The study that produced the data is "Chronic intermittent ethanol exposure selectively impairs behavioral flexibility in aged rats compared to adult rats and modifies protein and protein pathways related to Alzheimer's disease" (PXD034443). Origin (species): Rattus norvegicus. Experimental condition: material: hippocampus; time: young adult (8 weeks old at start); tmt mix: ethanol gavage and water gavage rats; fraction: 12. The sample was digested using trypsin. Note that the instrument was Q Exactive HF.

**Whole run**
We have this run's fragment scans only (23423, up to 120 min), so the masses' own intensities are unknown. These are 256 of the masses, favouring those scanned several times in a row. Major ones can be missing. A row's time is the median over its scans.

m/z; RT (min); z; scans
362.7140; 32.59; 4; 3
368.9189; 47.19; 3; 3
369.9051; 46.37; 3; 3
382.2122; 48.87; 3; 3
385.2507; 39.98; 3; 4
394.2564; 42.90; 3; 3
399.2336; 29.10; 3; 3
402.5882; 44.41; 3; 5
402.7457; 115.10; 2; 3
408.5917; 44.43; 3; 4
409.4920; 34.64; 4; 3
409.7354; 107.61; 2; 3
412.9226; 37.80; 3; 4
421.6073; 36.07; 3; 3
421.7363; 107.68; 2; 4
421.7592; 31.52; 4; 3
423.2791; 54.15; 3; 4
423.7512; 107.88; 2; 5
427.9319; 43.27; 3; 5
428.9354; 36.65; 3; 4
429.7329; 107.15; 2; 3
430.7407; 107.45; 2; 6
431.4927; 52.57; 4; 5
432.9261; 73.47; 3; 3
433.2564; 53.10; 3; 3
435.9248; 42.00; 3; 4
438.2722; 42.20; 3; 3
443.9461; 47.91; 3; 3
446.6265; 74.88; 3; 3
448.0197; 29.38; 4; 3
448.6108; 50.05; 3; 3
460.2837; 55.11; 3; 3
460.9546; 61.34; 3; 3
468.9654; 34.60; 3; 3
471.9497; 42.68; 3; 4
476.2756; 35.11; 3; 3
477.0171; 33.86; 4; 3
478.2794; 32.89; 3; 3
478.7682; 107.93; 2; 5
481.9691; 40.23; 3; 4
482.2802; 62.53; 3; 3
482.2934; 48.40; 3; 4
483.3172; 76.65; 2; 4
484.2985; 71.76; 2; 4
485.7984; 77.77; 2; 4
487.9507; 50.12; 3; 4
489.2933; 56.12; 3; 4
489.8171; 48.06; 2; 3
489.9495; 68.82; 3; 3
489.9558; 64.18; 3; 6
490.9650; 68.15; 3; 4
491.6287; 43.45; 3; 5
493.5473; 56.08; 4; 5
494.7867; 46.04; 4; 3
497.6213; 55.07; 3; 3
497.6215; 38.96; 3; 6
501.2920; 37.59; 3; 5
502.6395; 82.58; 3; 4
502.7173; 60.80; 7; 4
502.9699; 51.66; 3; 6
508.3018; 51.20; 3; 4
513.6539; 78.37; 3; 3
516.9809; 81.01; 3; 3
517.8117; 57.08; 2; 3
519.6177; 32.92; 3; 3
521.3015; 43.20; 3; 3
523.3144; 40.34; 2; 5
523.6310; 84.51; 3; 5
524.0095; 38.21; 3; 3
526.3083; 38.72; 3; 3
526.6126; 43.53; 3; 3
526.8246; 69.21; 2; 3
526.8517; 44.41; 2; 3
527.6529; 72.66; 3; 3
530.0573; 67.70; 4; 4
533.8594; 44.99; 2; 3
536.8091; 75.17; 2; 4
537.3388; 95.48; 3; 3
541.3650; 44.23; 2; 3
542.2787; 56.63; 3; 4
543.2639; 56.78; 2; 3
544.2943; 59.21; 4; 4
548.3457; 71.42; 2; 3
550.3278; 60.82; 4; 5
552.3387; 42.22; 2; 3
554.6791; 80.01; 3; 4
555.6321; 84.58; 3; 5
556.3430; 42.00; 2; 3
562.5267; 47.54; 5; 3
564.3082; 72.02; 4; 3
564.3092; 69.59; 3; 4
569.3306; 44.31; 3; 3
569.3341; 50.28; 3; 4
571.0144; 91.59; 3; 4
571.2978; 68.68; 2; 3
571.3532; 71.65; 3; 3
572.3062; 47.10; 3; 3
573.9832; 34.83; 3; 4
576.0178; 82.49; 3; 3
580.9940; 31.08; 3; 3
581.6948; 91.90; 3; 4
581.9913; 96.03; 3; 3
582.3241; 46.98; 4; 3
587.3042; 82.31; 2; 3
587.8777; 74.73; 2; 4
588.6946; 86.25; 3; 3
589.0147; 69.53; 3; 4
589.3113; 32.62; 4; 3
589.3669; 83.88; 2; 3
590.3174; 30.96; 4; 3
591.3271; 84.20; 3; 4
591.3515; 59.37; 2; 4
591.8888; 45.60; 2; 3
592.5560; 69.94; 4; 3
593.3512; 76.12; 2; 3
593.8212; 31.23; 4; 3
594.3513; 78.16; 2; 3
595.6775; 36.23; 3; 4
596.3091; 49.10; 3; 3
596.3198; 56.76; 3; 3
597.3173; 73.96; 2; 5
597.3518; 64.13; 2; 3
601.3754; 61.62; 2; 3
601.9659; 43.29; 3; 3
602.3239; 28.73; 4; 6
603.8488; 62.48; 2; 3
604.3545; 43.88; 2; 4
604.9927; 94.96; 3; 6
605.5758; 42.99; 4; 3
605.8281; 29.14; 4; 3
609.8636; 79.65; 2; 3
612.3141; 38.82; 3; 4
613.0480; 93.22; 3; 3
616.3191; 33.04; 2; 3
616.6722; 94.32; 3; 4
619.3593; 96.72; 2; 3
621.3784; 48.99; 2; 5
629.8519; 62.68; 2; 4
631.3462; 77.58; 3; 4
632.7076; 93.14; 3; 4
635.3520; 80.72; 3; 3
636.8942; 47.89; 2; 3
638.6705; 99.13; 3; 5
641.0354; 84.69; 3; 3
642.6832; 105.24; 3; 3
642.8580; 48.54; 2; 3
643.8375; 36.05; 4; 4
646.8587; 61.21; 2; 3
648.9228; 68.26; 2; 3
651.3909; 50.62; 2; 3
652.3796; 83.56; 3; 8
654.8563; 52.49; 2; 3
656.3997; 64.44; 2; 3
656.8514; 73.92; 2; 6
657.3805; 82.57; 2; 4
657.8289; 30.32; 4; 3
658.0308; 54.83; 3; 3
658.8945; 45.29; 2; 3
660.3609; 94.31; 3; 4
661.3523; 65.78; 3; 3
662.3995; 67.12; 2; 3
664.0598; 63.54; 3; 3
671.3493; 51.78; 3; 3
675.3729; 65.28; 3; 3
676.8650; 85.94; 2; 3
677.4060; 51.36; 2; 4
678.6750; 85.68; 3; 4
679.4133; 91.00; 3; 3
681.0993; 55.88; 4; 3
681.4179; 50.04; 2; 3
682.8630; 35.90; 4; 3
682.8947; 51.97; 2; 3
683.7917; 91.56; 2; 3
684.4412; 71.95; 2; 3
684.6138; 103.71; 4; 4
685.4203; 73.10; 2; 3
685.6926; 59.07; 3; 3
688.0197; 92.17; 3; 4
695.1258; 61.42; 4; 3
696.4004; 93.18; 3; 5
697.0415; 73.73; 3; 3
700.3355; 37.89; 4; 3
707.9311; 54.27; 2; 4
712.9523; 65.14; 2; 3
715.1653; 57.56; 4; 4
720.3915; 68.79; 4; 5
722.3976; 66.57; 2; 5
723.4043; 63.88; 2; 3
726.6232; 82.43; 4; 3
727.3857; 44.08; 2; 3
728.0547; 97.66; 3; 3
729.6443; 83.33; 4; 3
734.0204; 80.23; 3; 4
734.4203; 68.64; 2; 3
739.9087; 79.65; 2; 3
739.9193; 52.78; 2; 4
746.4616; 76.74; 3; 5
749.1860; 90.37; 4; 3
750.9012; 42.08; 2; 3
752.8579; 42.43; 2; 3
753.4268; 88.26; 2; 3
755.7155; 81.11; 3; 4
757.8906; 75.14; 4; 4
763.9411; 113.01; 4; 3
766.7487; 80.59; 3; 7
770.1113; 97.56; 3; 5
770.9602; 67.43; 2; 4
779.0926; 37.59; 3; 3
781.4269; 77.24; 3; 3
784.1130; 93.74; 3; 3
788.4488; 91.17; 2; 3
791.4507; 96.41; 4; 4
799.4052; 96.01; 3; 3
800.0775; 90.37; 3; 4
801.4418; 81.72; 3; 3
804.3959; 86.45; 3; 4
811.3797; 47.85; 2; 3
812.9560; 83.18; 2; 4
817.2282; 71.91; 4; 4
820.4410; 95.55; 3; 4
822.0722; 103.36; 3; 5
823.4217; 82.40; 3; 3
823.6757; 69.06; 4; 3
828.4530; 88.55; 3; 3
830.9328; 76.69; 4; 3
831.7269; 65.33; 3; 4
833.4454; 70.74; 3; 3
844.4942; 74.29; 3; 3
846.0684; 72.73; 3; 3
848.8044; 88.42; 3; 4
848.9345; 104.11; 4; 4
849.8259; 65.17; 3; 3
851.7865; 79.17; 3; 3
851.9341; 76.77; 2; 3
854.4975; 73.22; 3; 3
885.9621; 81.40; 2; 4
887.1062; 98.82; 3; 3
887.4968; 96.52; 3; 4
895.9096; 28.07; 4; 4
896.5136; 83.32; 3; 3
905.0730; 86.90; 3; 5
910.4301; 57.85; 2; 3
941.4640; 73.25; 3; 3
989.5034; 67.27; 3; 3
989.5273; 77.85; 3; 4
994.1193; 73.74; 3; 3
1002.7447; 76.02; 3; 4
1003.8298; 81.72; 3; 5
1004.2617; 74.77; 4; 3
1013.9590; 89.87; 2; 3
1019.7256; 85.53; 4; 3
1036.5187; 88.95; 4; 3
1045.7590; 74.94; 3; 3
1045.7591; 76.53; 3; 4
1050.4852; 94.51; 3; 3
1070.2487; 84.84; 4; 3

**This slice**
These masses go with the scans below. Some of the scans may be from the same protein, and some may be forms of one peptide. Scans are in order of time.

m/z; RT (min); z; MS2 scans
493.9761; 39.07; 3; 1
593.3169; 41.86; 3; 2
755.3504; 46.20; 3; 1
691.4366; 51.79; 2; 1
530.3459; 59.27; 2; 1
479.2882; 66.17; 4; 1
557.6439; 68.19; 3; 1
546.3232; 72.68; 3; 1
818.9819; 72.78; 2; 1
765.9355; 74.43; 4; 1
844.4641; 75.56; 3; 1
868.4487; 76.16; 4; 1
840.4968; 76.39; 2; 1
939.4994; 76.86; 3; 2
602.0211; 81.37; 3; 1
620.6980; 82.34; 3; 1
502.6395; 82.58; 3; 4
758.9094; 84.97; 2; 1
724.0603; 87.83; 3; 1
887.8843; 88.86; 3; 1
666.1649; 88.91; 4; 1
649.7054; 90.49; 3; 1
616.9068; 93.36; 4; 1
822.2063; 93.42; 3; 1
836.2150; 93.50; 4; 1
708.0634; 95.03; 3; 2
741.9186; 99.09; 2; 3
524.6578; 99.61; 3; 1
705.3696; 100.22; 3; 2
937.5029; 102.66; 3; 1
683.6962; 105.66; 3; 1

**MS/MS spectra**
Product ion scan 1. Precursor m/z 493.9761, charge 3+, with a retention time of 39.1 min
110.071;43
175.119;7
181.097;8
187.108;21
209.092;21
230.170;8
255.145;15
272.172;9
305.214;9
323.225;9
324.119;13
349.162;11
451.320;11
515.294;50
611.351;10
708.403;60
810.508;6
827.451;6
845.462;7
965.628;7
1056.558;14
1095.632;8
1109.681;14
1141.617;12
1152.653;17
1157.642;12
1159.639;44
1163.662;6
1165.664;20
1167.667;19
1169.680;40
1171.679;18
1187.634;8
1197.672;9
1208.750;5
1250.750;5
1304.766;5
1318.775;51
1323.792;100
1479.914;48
Putative peptide: [+304.2071]-LK[+304.2071]DGSVPR
Estimated confidence: 0.90
Peak assignments: 175.12 = y1 | 255.15 = y2-NH3 | 272.17 = y2 | 305.21 = cleaved tag | 515.29 = y5 | 965.63 = b3 | 1109.68 = b5 | 1208.75 = b6 | 1479.91 = p

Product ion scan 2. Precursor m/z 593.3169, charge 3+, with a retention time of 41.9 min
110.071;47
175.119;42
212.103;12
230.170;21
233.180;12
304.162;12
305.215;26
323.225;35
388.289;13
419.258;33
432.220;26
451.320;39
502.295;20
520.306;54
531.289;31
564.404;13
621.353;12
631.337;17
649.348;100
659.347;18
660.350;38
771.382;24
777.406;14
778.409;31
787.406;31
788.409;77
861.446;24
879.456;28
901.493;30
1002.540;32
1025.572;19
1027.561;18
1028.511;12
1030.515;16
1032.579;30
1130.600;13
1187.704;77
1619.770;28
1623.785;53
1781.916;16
Putative peptide: [+304.2071]-NTEQTLQQVQER
Estimated confidence: 0.99
Peak assignments: 175.12 = y1 | 304.16 = y2 | 305.22 = cleaved tag | 419.26 = b1 | 432.22 = y3 | 502.30 = b2-H2O | 520.31 = b2 | 531.29 = y4 | 621.35 = a3 | 631.34 = b3-H2O | 649.35 = b3 | 659.35 = y5 | 777.41 = b4 | 787.41 = y6

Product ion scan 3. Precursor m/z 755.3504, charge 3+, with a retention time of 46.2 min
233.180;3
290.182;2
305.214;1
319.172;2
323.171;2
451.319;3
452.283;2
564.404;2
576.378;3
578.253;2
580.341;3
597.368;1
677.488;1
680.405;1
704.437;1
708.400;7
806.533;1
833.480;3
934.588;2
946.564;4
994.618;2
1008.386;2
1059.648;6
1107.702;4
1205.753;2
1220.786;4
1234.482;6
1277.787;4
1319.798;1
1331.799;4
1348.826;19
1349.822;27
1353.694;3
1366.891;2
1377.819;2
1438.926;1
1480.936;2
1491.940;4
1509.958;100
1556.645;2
Putative peptide: [+304.2071]-FQQPPQPEGEEDGSDGSR
Estimated confidence: 0.90
Peak assignments: 305.21 = cleaved tag | 319.17 = y3 | 452.28 = b1 | 578.25 = y6 | 580.34 = b2 | 680.41 = a3 | 708.40 = b3 | 1008.39 = y10 | 1234.48 = y12 | 1556.65 = y15

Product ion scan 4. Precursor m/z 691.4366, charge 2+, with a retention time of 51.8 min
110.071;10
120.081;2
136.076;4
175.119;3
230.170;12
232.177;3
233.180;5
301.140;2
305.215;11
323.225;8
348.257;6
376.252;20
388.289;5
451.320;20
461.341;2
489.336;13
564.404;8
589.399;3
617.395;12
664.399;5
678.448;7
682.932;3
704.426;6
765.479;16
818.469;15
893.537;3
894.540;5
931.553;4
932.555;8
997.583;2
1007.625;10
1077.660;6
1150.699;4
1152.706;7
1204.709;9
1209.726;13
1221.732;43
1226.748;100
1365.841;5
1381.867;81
Putative peptide: [+304.2071]-ALQSNLK[+304.2071]
Estimated confidence: 0.99
Peak assignments: 305.22 = cleaved tag | 348.26 = a1 | 376.25 = b1 | 451.32 = y1 | 461.34 = a2 | 489.34 = b2 | 564.40 = y2 | 589.40 = a3 | 617.40 = b3 | 678.45 = y3 | 704.43 = b4 | 765.48 = y4 | 818.47 = b5 | 893.54 = y5 | 931.55 = b6 | 1381.87 = p

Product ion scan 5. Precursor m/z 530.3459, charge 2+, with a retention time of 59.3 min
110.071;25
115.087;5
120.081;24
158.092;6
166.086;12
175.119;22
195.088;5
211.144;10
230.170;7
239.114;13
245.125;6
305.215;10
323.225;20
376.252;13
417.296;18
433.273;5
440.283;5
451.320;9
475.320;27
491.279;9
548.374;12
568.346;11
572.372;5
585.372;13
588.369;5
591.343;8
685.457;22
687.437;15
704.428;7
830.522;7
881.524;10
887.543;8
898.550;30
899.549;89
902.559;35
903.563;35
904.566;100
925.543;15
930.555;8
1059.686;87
Putative peptide: [+304.2071]-AVPLISR
Estimated confidence: 0.99
Peak assignments: 158.09 = y1-NH3 | 175.12 = y1 | 245.13 = y2-NH3 | 305.22 = cleaved tag | 376.25 = b1 | 475.32 = b2 | 568.35 = y5-NH3 | 572.37 = b3 | 585.37 = y5 | 685.46 = b4 | 1059.69 = p

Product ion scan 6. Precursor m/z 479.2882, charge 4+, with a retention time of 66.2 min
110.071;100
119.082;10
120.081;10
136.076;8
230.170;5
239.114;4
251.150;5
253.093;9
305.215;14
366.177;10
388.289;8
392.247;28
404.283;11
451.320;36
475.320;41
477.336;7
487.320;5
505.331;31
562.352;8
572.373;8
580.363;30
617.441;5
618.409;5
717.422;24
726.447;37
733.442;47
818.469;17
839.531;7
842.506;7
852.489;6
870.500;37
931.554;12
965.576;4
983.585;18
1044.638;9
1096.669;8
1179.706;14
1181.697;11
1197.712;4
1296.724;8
Putative peptide: [+304.2071]-SIIDHLLTHEK[+304.2071]
Estimated confidence: 0.99
Peak assignments: 110.07 = immonium H | 239.11 = internal TH | 251.15 = internal HL | 253.09 = internal DH | 305.22 = cleaved tag | 366.18 = internal IDH | 392.25 = b1 | 451.32 = y1 | 477.34 = a2 | 487.32 = b2-H2O | 505.33 = b2 | 562.35 = y2-H2O | 580.36 = y2 | 618.41 = b3 | 717.42 = y3 | 733.44 = b4 | 818.47 = y4 | 842.51 = a5 | 852.49 = b5-H2O | 870.50 = b5 | 931.55 = y5 | 965.58 = b6-H2O | 983.59 = b6 | 1044.64 = y6 | 1096.67 = b7 | 1179.71 = b8-H2O | 1181.70 = y7 | 1197.71 = b8 | 1296.72 = y8

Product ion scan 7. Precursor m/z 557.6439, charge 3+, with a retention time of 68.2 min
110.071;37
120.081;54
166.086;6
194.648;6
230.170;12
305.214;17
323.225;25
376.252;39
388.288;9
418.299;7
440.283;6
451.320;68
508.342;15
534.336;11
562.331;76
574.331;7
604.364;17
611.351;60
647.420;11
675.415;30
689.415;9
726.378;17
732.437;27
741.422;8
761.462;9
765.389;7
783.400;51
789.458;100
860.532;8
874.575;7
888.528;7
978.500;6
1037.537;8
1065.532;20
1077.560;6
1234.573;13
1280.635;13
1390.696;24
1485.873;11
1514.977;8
Putative peptide: [+304.2071]-AWIGGVGDC[+57.0215]K[+304.2071]
Estimated confidence: 0.99
Peak assignments: 305.21 = cleaved tag | 376.25 = b1 | 451.32 = y1 | 534.34 = a2 | 562.33 = b2 | 611.35 = y2 | 647.42 = a3 | 675.42 = b3 | 726.38 = y3 | 732.44 = b4 | 761.46 = a5 | 765.39 = y4-H2O | 783.40 = y4 | 789.46 = b5 | 860.53 = a6 | 888.53 = b6 | 978.50 = y7-H2O

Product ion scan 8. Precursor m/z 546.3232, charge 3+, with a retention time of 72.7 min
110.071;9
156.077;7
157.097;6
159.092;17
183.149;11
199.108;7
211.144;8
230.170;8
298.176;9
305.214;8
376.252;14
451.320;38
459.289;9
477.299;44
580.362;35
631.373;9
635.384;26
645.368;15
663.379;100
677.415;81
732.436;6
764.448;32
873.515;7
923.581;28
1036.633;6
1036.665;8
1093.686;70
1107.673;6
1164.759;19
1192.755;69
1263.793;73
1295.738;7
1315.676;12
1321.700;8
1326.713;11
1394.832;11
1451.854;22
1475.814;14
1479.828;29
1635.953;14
Putative peptide: [+304.2071]-ATWPLSPEK[+304.2071]
Estimated confidence: 0.99
Peak assignments: 159.09 = immonium W | 183.15 = internal PL-CO | 211.14 = internal PL | 298.18 = internal PLS | 305.21 = cleaved tag | 376.25 = b1 | 451.32 = y1 | 459.29 = b2-H2O | 477.30 = b2 | 580.36 = y2 | 635.38 = a3 | 645.37 = b3-H2O | 663.38 = b3 | 677.42 = y3 | 764.45 = y4 | 873.52 = b5

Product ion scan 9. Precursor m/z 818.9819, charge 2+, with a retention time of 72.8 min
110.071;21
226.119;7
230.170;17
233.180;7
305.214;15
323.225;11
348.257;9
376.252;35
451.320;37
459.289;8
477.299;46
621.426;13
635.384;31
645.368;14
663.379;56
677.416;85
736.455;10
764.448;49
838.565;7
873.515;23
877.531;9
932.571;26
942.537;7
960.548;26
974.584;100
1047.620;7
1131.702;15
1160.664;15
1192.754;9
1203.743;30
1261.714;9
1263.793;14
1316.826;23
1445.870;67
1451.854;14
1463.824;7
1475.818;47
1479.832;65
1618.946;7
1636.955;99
Same neutral mass as scan 8, at another charge and at about the same time. Recurring here: that scan's b1, b2, b3, b5, y1, y3 and y4.
Putative peptide: [+304.2071]-ATWPLSPEK[+304.2071]
Estimated confidence: 0.99
Peak assignments: 305.21 = cleaved tag | 348.26 = a1 | 376.25 = b1 | 451.32 = y1 | 459.29 = b2-H2O | 477.30 = b2 | 635.38 = a3 | 645.37 = b3-H2O | 663.38 = b3 | 677.42 = y3 | 764.45 = y4 | 873.52 = b5 | 877.53 = y5 | 942.54 = b6-H2O | 960.55 = b6 | 974.58 = y6 | 1160.66 = y7 | 1261.71 = y8 | 1636.96 = p

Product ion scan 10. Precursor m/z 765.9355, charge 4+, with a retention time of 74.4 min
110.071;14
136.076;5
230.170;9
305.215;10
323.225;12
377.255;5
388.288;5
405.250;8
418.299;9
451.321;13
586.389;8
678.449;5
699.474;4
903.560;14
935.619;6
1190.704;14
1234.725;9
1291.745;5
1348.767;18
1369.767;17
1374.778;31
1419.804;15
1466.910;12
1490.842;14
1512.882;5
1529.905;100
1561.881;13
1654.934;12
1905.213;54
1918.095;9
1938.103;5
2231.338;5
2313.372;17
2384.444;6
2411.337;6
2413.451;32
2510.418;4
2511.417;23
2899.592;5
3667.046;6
Putative peptide: [+304.2071]-LPAITC[+57.0215]YEDAK[+304.2071]PGLQTHGVIIR
Estimated confidence: 0.60
Peak assignments: 110.07 = immonium H | 136.08 = immonium Y | 305.22 = cleaved tag | 418.30 = b1 | 586.39 = b3 | 699.47 = b4 | 1190.70 = y11 | 1938.10 = y15

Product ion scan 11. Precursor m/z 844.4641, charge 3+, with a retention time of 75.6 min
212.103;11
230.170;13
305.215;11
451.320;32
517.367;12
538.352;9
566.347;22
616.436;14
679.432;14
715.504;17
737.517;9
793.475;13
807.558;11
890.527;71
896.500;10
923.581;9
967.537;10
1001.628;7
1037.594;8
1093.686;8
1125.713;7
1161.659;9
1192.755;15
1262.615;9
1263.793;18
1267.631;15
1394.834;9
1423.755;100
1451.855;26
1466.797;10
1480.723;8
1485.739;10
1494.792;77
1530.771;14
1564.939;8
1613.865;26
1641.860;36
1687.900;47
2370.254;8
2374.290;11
Putative peptide: [+304.2071]-K[+304.2071]TYC[+57.0215]FDAFPNIDK[+304.2071]
Estimated confidence: 0.99
Peak assignments: 212.10 = internal PN | 305.22 = cleaved tag | 451.32 = y1 | 566.35 = y2 | 679.43 = y3 | 737.52 = b1 | 793.48 = y4 | 890.53 = y5 | 1001.63 = b3 | 1037.59 = y6 | 1161.66 = b4 | 1423.76 = b6 | 1466.80 = a7 | 1494.79 = b7 | 1530.77 = y10 | 1613.87 = a8 | 1641.86 = b8

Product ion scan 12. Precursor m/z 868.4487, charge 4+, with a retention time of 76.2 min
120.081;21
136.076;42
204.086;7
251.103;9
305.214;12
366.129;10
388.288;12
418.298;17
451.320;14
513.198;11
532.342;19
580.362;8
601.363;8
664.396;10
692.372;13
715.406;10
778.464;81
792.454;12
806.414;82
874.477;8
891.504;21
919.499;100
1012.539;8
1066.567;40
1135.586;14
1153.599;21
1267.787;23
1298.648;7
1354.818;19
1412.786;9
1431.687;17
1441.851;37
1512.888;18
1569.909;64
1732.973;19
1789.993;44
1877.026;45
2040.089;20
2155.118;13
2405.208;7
Putative peptide: [+304.2071]-INC[+57.0215]NIFSYDYSGYGASSGK[+304.2071]PTEK[+304.2071]
Estimated confidence: 0.99
Peak assignments: 120.08 = immonium F | 136.08 = immonium Y | 251.10 = internal SY | 305.21 = cleaved tag | 366.13 = internal SYD | 418.30 = b1 | 451.32 = y1 | 513.20 = internal FSYD | 532.34 = b2 | 580.36 = y2 | 664.40 = internal SSGK[+304.2071] | 692.37 = b3 | 778.46 = y4 | 806.41 = b4 | 891.50 = a5 | 919.50 = b5 | 1066.57 = b6 | 1135.59 = b7-H2O | 1153.60 = b7 | 1267.79 = y6 | 1298.65 = b8-H2O | 1354.82 = y7 | 1431.69 = b9 | 1441.85 = y8 | 1512.89 = y9 | 1569.91 = y10 | 1732.97 = y11 | 1789.99 = y12 | 1877.03 = y13 | 2040.09 = y14 | 2155.12 = y15 | 2405.21 = y17

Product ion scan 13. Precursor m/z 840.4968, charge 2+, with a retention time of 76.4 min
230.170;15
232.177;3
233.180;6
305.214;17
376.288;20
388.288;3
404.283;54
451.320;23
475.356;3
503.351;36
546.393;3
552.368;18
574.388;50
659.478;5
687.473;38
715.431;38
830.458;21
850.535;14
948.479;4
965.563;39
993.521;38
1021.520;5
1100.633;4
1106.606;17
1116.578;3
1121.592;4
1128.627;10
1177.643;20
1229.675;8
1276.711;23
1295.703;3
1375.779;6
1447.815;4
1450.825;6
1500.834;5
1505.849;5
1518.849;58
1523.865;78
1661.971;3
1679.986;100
Putative peptide: [+304.2071]-VVAIYDYTK[+304.2071]
Estimated confidence: 0.99
Peak assignments: 305.21 = cleaved tag | 376.29 = a1 | 404.28 = b1 | 451.32 = y1 | 475.36 = a2 | 503.35 = b2 | 546.39 = a3 | 552.37 = y2 | 574.39 = b3 | 659.48 = a4 | 687.47 = b4 | 715.43 = y3 | 830.46 = y4 | 850.54 = b5 | 965.56 = b6 | 993.52 = y5 | 1100.63 = a7 | 1106.61 = y6 | 1128.63 = b7 | 1177.64 = y7 | 1229.68 = b8 | 1276.71 = y8 | 1679.99 = p

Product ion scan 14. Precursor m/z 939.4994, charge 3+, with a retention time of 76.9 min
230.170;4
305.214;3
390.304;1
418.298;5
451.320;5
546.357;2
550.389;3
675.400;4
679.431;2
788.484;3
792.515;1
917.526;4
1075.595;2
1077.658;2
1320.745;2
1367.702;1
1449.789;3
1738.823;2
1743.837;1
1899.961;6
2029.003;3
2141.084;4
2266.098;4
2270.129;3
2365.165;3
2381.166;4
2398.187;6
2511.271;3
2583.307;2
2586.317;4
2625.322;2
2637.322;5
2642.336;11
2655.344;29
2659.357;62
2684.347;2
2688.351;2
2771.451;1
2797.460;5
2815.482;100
Putative peptide: [+304.2071]-LQELEGTYEENERELEVK[+304.2071]
Estimated confidence: 0.99
Peak assignments: 305.21 = cleaved tag | 390.30 = a1 | 418.30 = b1 | 451.32 = y1 | 546.36 = b2 | 550.39 = y2 | 675.40 = b3 | 679.43 = y3 | 788.48 = b4 | 792.52 = y4 | 917.53 = b5 | 1075.60 = b7 | 1077.66 = y6 | 1320.75 = y8 | 1367.70 = b9 | 1449.79 = y9 | 1899.96 = y13 | 2029.00 = y14 | 2381.17 = y17-H2O

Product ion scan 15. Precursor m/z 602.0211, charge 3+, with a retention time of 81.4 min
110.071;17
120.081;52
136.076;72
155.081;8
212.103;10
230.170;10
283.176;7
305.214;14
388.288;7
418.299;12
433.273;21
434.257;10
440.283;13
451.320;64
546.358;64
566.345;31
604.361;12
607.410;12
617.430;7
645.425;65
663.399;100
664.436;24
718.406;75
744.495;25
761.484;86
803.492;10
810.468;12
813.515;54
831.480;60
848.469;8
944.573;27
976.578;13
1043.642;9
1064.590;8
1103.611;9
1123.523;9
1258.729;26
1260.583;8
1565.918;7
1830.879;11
Putative peptide: [+304.2071]-QLVVSYFPDK[+304.2071]
Estimated confidence: 0.99
Peak assignments: 120.08 = immonium F | 136.08 = immonium Y | 305.21 = cleaved tag | 433.27 = b1 | 451.32 = y1 | 546.36 = b2 | 566.35 = y2 | 617.43 = a3 | 645.43 = b3 | 663.40 = y3 | 744.50 = b4 | 810.47 = y4 | 813.52 = b5-H2O | 976.58 = b6-H2O

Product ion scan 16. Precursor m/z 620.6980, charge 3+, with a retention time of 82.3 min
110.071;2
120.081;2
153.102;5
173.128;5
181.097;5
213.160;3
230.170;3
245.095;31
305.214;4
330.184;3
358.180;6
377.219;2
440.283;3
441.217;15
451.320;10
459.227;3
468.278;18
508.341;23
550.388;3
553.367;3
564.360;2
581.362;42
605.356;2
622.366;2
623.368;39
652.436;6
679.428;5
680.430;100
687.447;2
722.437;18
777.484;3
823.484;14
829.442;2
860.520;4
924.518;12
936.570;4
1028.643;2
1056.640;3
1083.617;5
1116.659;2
Putative peptide: [+304.2071]-YIVPM[+15.9949]ITVDGK[+304.2071]
Estimated confidence: 0.99
Peak assignments: 213.16 = internal IV | 245.10 = internal PM[+15.9949] | 305.21 = cleaved tag | 358.18 = internal PM[+15.9949]I | 440.28 = a1 | 451.32 = y1 | 459.23 = internal PM[+15.9949]IT | 468.28 = b1 | 508.34 = y2 | 553.37 = a2 | 581.36 = b2 | 605.36 = y3-H2O | 623.37 = y3 | 652.44 = a3 | 680.43 = b3 | 722.44 = y4 | 777.48 = b4 | 823.48 = y5 | 860.52 = b5-CH4SO | 924.52 = b5 | 936.57 = y6 | 1116.66 = y8-CH4SO

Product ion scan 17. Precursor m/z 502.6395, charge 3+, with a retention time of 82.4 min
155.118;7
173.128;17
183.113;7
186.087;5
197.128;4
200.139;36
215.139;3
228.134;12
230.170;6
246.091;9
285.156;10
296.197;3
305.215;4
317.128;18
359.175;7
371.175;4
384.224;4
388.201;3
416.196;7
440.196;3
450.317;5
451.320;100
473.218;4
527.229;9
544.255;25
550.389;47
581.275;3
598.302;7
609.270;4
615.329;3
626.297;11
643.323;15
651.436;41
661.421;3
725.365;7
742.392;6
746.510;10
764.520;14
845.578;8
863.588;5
Putative peptide: NLMNAVVLTVK[+304.2071]
Estimated confidence: 0.99
Peak assignments: 186.09 = internal NA | 197.13 = internal LT-H2O | 200.14 = a2 | 215.14 = internal LT | 228.13 = b2 | 246.09 = internal MN | 285.16 = internal NAV | 305.22 = cleaved tag | 317.13 = internal MNA | 359.18 = b3 | 384.22 = internal NAVV | 416.20 = internal MNAV | 451.32 = y1 | 473.22 = b4 | 527.23 = b5-NH3 | 544.26 = b5 | 550.39 = y2 | 615.33 = a6 | 626.30 = b6-NH3 | 643.32 = b6 | 651.44 = y3 | 725.37 = b7-NH3 | 742.39 = b7 | 746.51 = y4-H2O | 764.52 = y4 | 845.58 = y5-H2O | 863.59 = y5

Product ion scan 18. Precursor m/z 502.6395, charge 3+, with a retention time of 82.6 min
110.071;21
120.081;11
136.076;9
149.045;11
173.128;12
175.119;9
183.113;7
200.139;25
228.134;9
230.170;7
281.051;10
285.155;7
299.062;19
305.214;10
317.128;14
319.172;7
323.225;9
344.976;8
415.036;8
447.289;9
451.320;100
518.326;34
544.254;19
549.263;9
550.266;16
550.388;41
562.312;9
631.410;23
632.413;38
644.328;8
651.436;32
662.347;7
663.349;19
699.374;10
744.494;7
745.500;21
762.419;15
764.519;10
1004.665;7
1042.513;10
The same precursor as scan 17 and at about the same time. The peaks in common include that scan's b2, b5, y1, y2, y3 and y4.
Putative peptide: NLMNAVVLTVK[+304.2071]
Estimated confidence: 0.99
Peak assignments: 200.14 = a2 | 228.13 = b2 | 285.16 = internal NAV | 305.21 = cleaved tag | 317.13 = internal MNA | 451.32 = y1 | 544.25 = b5 | 550.39 = y2 | 651.44 = y3 | 764.52 = y4

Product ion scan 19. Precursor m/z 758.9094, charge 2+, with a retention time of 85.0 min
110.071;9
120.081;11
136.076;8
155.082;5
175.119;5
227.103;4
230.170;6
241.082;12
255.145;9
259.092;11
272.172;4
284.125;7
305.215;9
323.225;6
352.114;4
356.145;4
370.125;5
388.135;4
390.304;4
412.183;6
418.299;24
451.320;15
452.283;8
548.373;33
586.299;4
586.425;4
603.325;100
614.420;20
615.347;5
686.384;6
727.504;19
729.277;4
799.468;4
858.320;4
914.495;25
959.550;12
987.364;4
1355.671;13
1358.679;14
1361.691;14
Putative peptide: [+304.2071]-FYALDPSFPR
Estimated confidence: 0.99
Peak assignments: 120.08 = immonium F | 136.08 = immonium Y | 175.12 = y1 | 255.15 = y2-NH3 | 272.17 = y2 | 305.22 = cleaved tag | 452.28 = b1 | 586.30 = y5-NH3 | 603.33 = y5 | 615.35 = b2 | 686.38 = b3 | 799.47 = b4 | 914.50 = b5

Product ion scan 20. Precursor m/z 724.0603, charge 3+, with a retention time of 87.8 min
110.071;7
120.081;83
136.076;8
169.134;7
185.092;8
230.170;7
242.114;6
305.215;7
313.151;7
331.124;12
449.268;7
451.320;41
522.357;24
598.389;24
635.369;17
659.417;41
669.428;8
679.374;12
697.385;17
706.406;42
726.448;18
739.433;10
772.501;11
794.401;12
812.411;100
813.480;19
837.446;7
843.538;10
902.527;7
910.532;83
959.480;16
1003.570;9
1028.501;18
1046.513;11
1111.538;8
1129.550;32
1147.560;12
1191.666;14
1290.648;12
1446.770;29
Putative peptide: [+304.2071]-GSFTDFSTLPSGAFK[+304.2071]
Estimated confidence: 0.99
Peak assignments: 120.08 = immonium F | 185.09 = internal PS | 242.11 = internal PSG | 305.22 = cleaved tag | 313.15 = internal PSGA | 449.27 = b2 | 451.32 = y1 | 598.39 = y2 | 669.43 = y3 | 679.37 = b4-H2O | 697.39 = b4 | 726.45 = y4 | 794.40 = b5-H2O | 812.41 = b5 | 813.48 = y5 | 910.53 = y6 | 959.48 = b6 | 1028.50 = b7-H2O | 1046.51 = b7 | 1129.55 = b8-H2O | 1147.56 = b8

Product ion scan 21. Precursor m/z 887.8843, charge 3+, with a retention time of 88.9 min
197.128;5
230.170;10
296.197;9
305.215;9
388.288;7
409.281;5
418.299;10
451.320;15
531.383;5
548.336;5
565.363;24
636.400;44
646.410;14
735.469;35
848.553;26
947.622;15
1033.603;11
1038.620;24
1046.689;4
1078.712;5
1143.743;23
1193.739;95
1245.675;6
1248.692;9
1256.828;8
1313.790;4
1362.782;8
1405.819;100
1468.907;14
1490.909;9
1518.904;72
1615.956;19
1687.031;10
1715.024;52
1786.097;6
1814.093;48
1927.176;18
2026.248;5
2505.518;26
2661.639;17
Putative peptide: [+304.2071]-LLDK[+304.2071]DPDLPVVIVANK[+304.2071]
Estimated confidence: 0.99
Peak assignments: 197.13 = internal PV | 296.20 = internal PVV | 305.22 = cleaved tag | 409.28 = internal LPVV | 418.30 = b1 | 451.32 = y1 | 531.38 = b2 | 548.34 = y2-NH3 | 565.36 = y2 | 636.40 = y3 | 646.41 = b3 | 735.47 = y4 | 848.55 = y5 | 947.62 = y6 | 1046.69 = y7 | 1078.71 = b4 | 1143.74 = y8 | 1193.74 = b5 | 1256.83 = y9 | 1405.82 = b7 | 1468.91 = y11 | 1490.91 = a8 | 1518.90 = b8 | 1615.96 = b9 | 1687.03 = a10 | 1715.02 = b10 | 1786.10 = a11 | 1814.09 = b11 | 1927.18 = b12 | 2026.25 = b13 | 2661.64 = p

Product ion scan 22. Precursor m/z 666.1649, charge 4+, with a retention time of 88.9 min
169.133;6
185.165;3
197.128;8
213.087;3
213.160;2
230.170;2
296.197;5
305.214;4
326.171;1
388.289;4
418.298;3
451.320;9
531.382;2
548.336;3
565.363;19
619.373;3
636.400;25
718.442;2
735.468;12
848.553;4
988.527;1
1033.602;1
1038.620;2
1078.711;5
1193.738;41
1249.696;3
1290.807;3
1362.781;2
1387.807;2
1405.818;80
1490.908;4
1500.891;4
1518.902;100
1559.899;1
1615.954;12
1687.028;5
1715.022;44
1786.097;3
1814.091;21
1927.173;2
Same neutral mass as scan 21, at another charge and at about the same time. The peaks in common include that scan's b10, b11, b12, y1, y2, y3, y4 and y5.
Putative peptide: [+304.2071]-LLDK[+304.2071]DPDLPVVIVANK[+304.2071]
Estimated confidence: 0.99
Peak assignments: 169.13 = internal PV-CO | 185.17 = internal VI-CO | 197.13 = internal PV | 213.09 = internal DP | 213.16 = internal VI | 296.20 = internal PVV | 305.21 = cleaved tag | 326.17 = internal PDL | 418.30 = b1 | 451.32 = y1 | 531.38 = b2 | 548.34 = y2-NH3 | 565.36 = y2 | 619.37 = y3-NH3 | 636.40 = y3 | 718.44 = y4-NH3 | 735.47 = y4 | 848.55 = y5 | 1078.71 = b4 | 1193.74 = b5 | 1387.81 = b7-H2O | 1405.82 = b7 | 1490.91 = a8 | 1500.89 = b8-H2O | 1518.90 = b8 | 1615.95 = b9 | 1687.03 = a10 | 1715.02 = b10 | 1786.10 = a11 | 1814.09 = b11 | 1927.17 = b12

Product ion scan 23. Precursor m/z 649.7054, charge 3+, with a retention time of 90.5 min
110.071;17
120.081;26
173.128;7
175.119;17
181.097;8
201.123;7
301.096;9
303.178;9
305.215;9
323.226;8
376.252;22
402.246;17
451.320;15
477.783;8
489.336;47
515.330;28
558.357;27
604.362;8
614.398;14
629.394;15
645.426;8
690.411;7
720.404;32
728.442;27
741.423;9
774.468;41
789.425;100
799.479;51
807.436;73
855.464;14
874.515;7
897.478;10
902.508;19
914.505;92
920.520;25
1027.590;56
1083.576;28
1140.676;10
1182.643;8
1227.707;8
Putative peptide: [+304.2071]-ALC[+57.0215]ASLLDANVLVQR
Estimated confidence: 0.99
Peak assignments: 173.13 = internal SL-CO | 175.12 = y1 | 201.12 = internal SL | 303.18 = y2 | 305.22 = cleaved tag | 376.25 = b1 | 402.25 = y3 | 489.34 = b2 | 515.33 = y4 | 614.40 = y5 | 720.40 = b4 | 728.44 = y6 | 789.43 = b5-H2O | 799.48 = y7 | 807.44 = b5 | 897.48 = y8-NH3 | 902.51 = b6-H2O | 914.51 = y8 | 920.52 = b6 | 1027.59 = y9 | 1140.68 = y10 | 1227.71 = y11

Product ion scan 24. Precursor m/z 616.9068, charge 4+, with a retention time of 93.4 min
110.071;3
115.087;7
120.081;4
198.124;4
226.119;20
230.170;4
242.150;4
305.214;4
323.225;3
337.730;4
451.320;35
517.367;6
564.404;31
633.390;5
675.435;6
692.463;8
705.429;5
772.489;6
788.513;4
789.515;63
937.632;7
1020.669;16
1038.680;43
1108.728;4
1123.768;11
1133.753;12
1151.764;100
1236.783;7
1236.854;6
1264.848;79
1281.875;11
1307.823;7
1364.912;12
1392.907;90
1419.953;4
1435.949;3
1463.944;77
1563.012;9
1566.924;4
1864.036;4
Putative peptide: [+304.2071]-K[+304.2071]SLTLLQAVLPQIK[+304.2071]
Estimated confidence: 0.99
Peak assignments: 198.12 = internal PQ-CO | 226.12 = internal PQ | 242.15 = internal LQ | 305.21 = cleaved tag | 451.32 = y1 | 564.40 = y2 | 675.44 = y3-NH3 | 692.46 = y3 | 772.49 = y4-NH3 | 789.52 = y4 | 937.63 = b3 | 1020.67 = b4-H2O | 1038.68 = b4 | 1123.77 = a5 | 1133.75 = b5-H2O | 1151.76 = b5 | 1236.85 = a6 | 1264.85 = b6 | 1364.91 = a7 | 1392.91 = b7 | 1435.95 = a8 | 1463.94 = b8 | 1563.01 = b9

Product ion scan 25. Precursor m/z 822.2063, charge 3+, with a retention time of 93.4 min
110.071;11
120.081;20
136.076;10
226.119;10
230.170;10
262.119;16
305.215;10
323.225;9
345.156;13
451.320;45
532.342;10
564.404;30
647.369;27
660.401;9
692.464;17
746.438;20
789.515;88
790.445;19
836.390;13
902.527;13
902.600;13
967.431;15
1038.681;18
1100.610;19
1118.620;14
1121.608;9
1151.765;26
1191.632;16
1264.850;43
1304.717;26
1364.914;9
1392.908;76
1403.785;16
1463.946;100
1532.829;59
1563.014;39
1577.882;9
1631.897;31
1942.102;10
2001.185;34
Same neutral mass as scan 24, at another charge and at about the same time. The peaks in common include scan 24's b6, b7, b8, b9, y1, y2, y3 and y4.
Putative peptide: [+304.2071]-K[+304.2071]SLTLLQAVLPQIK[+304.2071]
Estimated confidence: 0.99
Peak assignments: 226.12 = internal PQ | 305.22 = cleaved tag | 451.32 = y1 | 564.40 = y2 | 692.46 = y3 | 789.52 = y4 | 902.60 = y5 | 1038.68 = b4 | 1151.77 = b5 | 1264.85 = b6 | 1364.91 = a7 | 1392.91 = b7 | 1463.95 = b8 | 1563.01 = b9

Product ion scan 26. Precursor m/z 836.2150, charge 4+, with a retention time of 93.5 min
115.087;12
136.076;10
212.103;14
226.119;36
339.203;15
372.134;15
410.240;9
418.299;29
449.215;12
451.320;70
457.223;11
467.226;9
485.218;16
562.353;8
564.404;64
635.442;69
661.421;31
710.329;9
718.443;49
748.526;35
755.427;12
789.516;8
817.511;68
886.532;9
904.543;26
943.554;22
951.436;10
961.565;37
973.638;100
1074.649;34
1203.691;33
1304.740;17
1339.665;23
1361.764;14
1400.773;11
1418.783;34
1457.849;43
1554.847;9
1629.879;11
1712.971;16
Putative peptide: [+304.2071]-ISGVGVSGLETGGPGGPGTPGGC[+57.0215]LPQLALK[+304.2071]
Estimated confidence: 0.99
Peak assignments: 212.10 = internal GGP | 226.12 = internal PQ | 339.20 = internal LPQ | 372.13 = internal PGGC[+57.0215] | 410.24 = internal PQLA | 418.30 = b1 | 451.32 = y1 | 467.23 = internal PGGPGT | 485.22 = internal PGGC[+57.0215]L | 562.35 = b3 | 564.40 = y2 | 635.44 = y3 | 661.42 = b4 | 718.44 = b5 | 748.53 = y4 | 789.52 = a6 | 817.51 = b6 | 886.53 = b7-H2O | 904.54 = b7 | 943.55 = b8-H2O | 961.57 = b8 | 973.64 = y6 | 1074.65 = b9 | 1203.69 = b10 | 1304.74 = b11 | 1361.76 = b12 | 1400.77 = b13-H2O | 1418.78 = b13 | 1457.85 = y11 | 1554.85 = b15-H2O | 1629.88 = b16 | 1712.97 = y14

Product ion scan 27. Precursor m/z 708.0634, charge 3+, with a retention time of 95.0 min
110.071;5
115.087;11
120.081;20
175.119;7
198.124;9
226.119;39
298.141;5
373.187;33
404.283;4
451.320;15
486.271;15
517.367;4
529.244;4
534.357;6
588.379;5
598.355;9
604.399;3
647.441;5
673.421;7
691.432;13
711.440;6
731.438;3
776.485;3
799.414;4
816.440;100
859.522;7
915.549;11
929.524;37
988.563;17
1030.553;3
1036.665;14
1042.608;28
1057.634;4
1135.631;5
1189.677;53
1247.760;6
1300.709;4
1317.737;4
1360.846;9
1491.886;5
Putative peptide: [+304.2071]-VLSSPAEFFELM[+15.9949]K[+304.2071]
Estimated confidence: 0.99
Peak assignments: 120.08 = immonium F | 298.14 = internal PAE | 404.28 = b1 | 451.32 = y1 | 517.37 = b2 | 534.36 = y2-CH4SO | 598.36 = y2 | 604.40 = b3 | 647.44 = y3-CH4SO | 673.42 = b4-H2O | 691.43 = b4 | 711.44 = y3 | 776.49 = y4-CH4SO | 859.52 = b6 | 988.56 = b7 | 1135.63 = b8

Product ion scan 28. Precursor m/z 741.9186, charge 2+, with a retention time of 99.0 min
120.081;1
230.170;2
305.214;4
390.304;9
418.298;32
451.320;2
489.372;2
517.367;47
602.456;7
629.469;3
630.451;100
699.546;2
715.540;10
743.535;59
Putative peptide: none found

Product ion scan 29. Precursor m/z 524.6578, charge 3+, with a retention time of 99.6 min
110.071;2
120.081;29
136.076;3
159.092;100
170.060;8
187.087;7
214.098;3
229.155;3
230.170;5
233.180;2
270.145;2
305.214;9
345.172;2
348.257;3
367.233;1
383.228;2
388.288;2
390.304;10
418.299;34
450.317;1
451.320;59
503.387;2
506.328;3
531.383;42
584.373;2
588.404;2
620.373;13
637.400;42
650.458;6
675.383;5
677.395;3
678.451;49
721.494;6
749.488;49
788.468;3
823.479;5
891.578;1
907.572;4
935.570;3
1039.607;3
Putative peptide: [+304.2071]-IIFAWWK[+304.2071]
Estimated confidence: 0.99
Peak assignments: 120.08 = immonium F | 159.09 = immonium W | 305.21 = cleaved tag | 390.30 = a1 | 418.30 = b1 | 451.32 = y1 | 503.39 = a2 | 531.38 = b2 | 620.37 = y2-NH3 | 637.40 = y2 | 650.46 = a3 | 678.45 = b3 | 721.49 = a4 | 749.49 = b4 | 823.48 = y3 | 907.57 = a5 | 935.57 = b5

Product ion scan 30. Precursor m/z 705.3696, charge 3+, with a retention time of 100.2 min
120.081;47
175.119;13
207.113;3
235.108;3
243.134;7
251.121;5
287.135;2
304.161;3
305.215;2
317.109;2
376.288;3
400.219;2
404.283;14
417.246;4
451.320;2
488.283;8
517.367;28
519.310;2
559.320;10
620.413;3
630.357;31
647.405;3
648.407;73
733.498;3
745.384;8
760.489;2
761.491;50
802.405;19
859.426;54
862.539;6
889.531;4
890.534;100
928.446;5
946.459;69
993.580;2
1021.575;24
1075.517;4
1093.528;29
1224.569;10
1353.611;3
Putative peptide: [+304.2071]-VLMLEMFSGGDAAALER
Estimated confidence: 0.99
Peak assignments: 120.08 = immonium F | 175.12 = y1 | 207.11 = internal FS-CO | 235.11 = internal FS | 243.13 = internal LE | 287.14 = y2-NH3 | 304.16 = y2 | 305.22 = cleaved tag | 317.11 = internal SGGD | 376.29 = a1 | 400.22 = y3-NH3 | 404.28 = b1 | 417.25 = y3 | 488.28 = y4 | 517.37 = b2 | 559.32 = y5 | 620.41 = a3 | 630.36 = y6 | 648.41 = b3 | 733.50 = a4 | 745.38 = y7 | 761.49 = b4 | 802.41 = y8 | 859.43 = y9 | 862.54 = a5 | 890.53 = b5 | 928.45 = y10-H2O | 946.46 = y10 | 993.58 = a6 | 1021.58 = b6 | 1075.52 = y11-H2O | 1093.53 = y11 | 1224.57 = y12 | 1353.61 = y13

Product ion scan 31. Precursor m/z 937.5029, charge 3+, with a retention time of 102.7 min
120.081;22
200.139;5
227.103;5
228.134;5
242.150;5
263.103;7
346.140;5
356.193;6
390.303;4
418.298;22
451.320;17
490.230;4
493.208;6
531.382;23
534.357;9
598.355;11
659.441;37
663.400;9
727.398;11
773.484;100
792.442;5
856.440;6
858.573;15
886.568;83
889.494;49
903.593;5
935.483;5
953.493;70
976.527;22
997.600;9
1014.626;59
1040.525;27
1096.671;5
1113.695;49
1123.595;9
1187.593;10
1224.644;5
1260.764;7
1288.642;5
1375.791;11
Putative peptide: [+304.2071]-ILQNIQVFDFTFSPEEM[+15.9949]K[+304.2071]
Estimated confidence: 0.99
Peak assignments: 120.08 = immonium F | 200.14 = internal NI-CO | 227.10 = internal PE | 228.13 = internal NI | 242.15 = internal LQ | 263.10 = internal FD | 356.19 = internal LQN | 390.30 = a1 | 418.30 = b1 | 451.32 = y1 | 490.23 = internal QVFD | 531.38 = b2 | 534.36 = y2-CH4SO | 598.36 = y2 | 659.44 = b3 | 663.40 = y3-CH4SO | 727.40 = y3 | 773.48 = b4 | 792.44 = y4-CH4SO | 856.44 = y4 | 858.57 = a5 | 886.57 = b5 | 889.49 = y5-CH4SO | 935.48 = y5-H2O | 953.49 = y5 | 976.53 = y6-CH4SO | 997.60 = b6-NH3 | 1014.63 = b6 | 1040.53 = y6 | 1096.67 = b7-NH3 | 1113.70 = b7 | 1123.60 = y7-CH4SO | 1187.59 = y7 | 1224.64 = y8-CH4SO | 1260.76 = b8 | 1288.64 = y8 | 1375.79 = b9

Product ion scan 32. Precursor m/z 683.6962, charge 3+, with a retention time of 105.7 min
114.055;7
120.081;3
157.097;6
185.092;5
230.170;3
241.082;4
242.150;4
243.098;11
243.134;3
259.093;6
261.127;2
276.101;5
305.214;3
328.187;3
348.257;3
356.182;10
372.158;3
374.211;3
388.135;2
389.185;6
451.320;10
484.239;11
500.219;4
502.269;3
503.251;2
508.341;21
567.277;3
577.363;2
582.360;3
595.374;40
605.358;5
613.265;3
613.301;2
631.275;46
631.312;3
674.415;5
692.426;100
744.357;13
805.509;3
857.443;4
Putative peptide: [+42.0106]-AELQM[+15.9949]LLEEEIPSGK[+304.2071]
Estimated confidence: 0.99
Peak assignments: 114.06 = b1 | 157.10 = internal PS-CO | 185.09 = internal PS | 241.08 = internal EE-H2O | 242.15 = internal LQ | 243.10 = b2 | 243.13 = internal EL | 259.09 = internal EE | 261.13 = internal M[+15.9949]L | 276.10 = internal QM[+15.9949] | 305.21 = cleaved tag | 328.19 = a3 | 356.18 = b3 | 374.21 = internal M[+15.9949]LL | 388.14 = internal EEE | 389.19 = internal LQM[+15.9949] | 451.32 = y1 | 484.24 = b4 | 502.27 = internal LQM[+15.9949]L | 503.25 = internal M[+15.9949]LLE | 508.34 = y2 | 567.28 = b5-CH4SO | 577.36 = y3-H2O | 595.37 = y3 | 613.27 = b5-H2O | 631.28 = b5 | 674.42 = y4-H2O | 692.43 = y4 | 744.36 = b6 | 805.51 = y5 | 857.44 = b7

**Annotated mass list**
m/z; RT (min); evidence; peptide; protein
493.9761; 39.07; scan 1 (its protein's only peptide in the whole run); [+304.2071]-LK[+304.2071]DGSVPR; Rims2 (rests on one peptide)
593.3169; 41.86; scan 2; [+304.2071]-NTEQTLQQVQER; Lamb2
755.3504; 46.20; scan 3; [+304.2071]-FQQPPQPEGEEDGSDGSR; Nsun2
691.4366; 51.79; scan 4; [+304.2071]-ALQSNLK[+304.2071]; Dop1b
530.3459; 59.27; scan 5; [+304.2071]-AVPLISR; Dop1b
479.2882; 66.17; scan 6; [+304.2071]-SIIDHLLTHEK[+304.2071]; Dop1b
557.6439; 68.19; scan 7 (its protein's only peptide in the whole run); [+304.2071]-AWIGGVGDC[+57.0215]K[+304.2071]; Bcat2 (rests on one peptide)
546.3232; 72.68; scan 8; [+304.2071]-ATWPLSPEK[+304.2071]; Rusf1
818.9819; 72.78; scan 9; [+304.2071]-ATWPLSPEK[+304.2071]; Rusf1
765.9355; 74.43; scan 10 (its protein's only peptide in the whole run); [+304.2071]-LPAITC[+57.0215]YEDAK[+304.2071]PGLQTHGVIIR (uncertain); Pdcd11, if the peptide is right (rests on one peptide)
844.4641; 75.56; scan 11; [+304.2071]-K[+304.2071]TYC[+57.0215]FDAFPNIDK[+304.2071]; Abhd17b
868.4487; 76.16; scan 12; [+304.2071]-INC[+57.0215]NIFSYDYSGYGASSGK[+304.2071]PTEK[+304.2071]; Abhd17b
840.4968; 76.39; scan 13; [+304.2071]-VVAIYDYTK[+304.2071]; Abi1
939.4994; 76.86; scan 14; [+304.2071]-LQELEGTYEENERELEVK[+304.2071]; Lamb2
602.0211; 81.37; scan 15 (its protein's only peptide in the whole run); [+304.2071]-QLVVSYFPDK[+304.2071]; Tmem41a (rests on one peptide)
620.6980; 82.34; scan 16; [+304.2071]-YIVPM[+15.9949]ITVDGK[+304.2071]; Akr1a1
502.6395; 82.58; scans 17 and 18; NLMNAVVLTVK[+304.2071]; Ctnna2
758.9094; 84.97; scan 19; [+304.2071]-FYALDPSFPR; Nsun2
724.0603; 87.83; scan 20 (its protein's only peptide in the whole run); [+304.2071]-GSFTDFSTLPSGAFK[+304.2071]; Uncharacterized LOC103692025 (A0ABK0LFT3) (rests on one peptide)
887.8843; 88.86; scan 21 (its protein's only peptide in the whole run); [+304.2071]-LLDK[+304.2071]DPDLPVVIVANK[+304.2071]; Arl10 (rests on one peptide)
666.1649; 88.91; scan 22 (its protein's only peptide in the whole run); [+304.2071]-LLDK[+304.2071]DPDLPVVIVANK[+304.2071]; Arl10 (rests on one peptide)
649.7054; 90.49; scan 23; [+304.2071]-ALC[+57.0215]ASLLDANVLVQR; Dop1b
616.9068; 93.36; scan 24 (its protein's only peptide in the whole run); [+304.2071]-K[+304.2071]SLTLLQAVLPQIK[+304.2071]; Arhgap44 (rests on one peptide)
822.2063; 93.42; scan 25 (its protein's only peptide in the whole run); [+304.2071]-K[+304.2071]SLTLLQAVLPQIK[+304.2071]; Arhgap44 (rests on one peptide)
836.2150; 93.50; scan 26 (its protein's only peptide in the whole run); [+304.2071]-ISGVGVSGLETGGPGGPGTPGGC[+57.0215]LPQLALK[+304.2071]; Pex11b (rests on one peptide)
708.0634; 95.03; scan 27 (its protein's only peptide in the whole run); [+304.2071]-VLSSPAEFFELM[+15.9949]K[+304.2071]; Pgs1 (rests on one peptide)
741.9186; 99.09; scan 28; not assigned; -
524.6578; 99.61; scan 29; [+304.2071]-IIFAWWK[+304.2071]; Rusf1
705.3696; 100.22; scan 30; [+304.2071]-VLMLEMFSGGDAAALER; Lamb2
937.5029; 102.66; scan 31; [+304.2071]-ILQNIQVFDFTFSPEEM[+15.9949]K[+304.2071]; Akr1a1
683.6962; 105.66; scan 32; [+42.0106]-AELQM[+15.9949]LLEEEIPSGK[+304.2071]; Abi1

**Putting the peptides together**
- Scans 2, 14 and 30: 3 peptides of Laminin subunit beta-2 (Lamb2, P15800). These scans cover residues 727-743, 1637-1648 and 1755-1772 of its 1801 residues.
- Scans 3 and 19: 2 peptides of tRNA (cytosine(34)-C(5))-methyltransferase (Nsun2, D4A3S8). These scans cover residues 35-52 and 560-569 of its 782 residues.
- Scans 4, 5, 6 and 23: 4 peptides of DOP1 leucine zipper like protein B (Dop1b, A0ABK0LFK5). These scans cover residues 47-53, 230-244, 1931-1937 and 2002-2012 of its 2306 residues.
- Scans 8, 9 and 29: 2 peptides of RUS family member 1 (Rusf1, Q499P8). These scans cover residues 145-151 and 455-463 of its 466 residues.
- Scans 11 and 12: 2 peptides of Alpha/beta hydrolase domain-containing protein 17B (Abhd17b, Q6AY17). These scans cover residues 118-140 and 207-219 of its 288 residues.
- Scans 13 and 32: 2 peptides of Abl interactor 1 (Abi1, Q9QZM5). These scans cover residues 2-16 and 419-427 of its 476 residues.
- Scans 16 and 31: 2 peptides of Aldo-keto reductase family 1 member A1 (Akr1a1, P51635). These scans cover residues 270-287 and 298-308 of its 325 residues.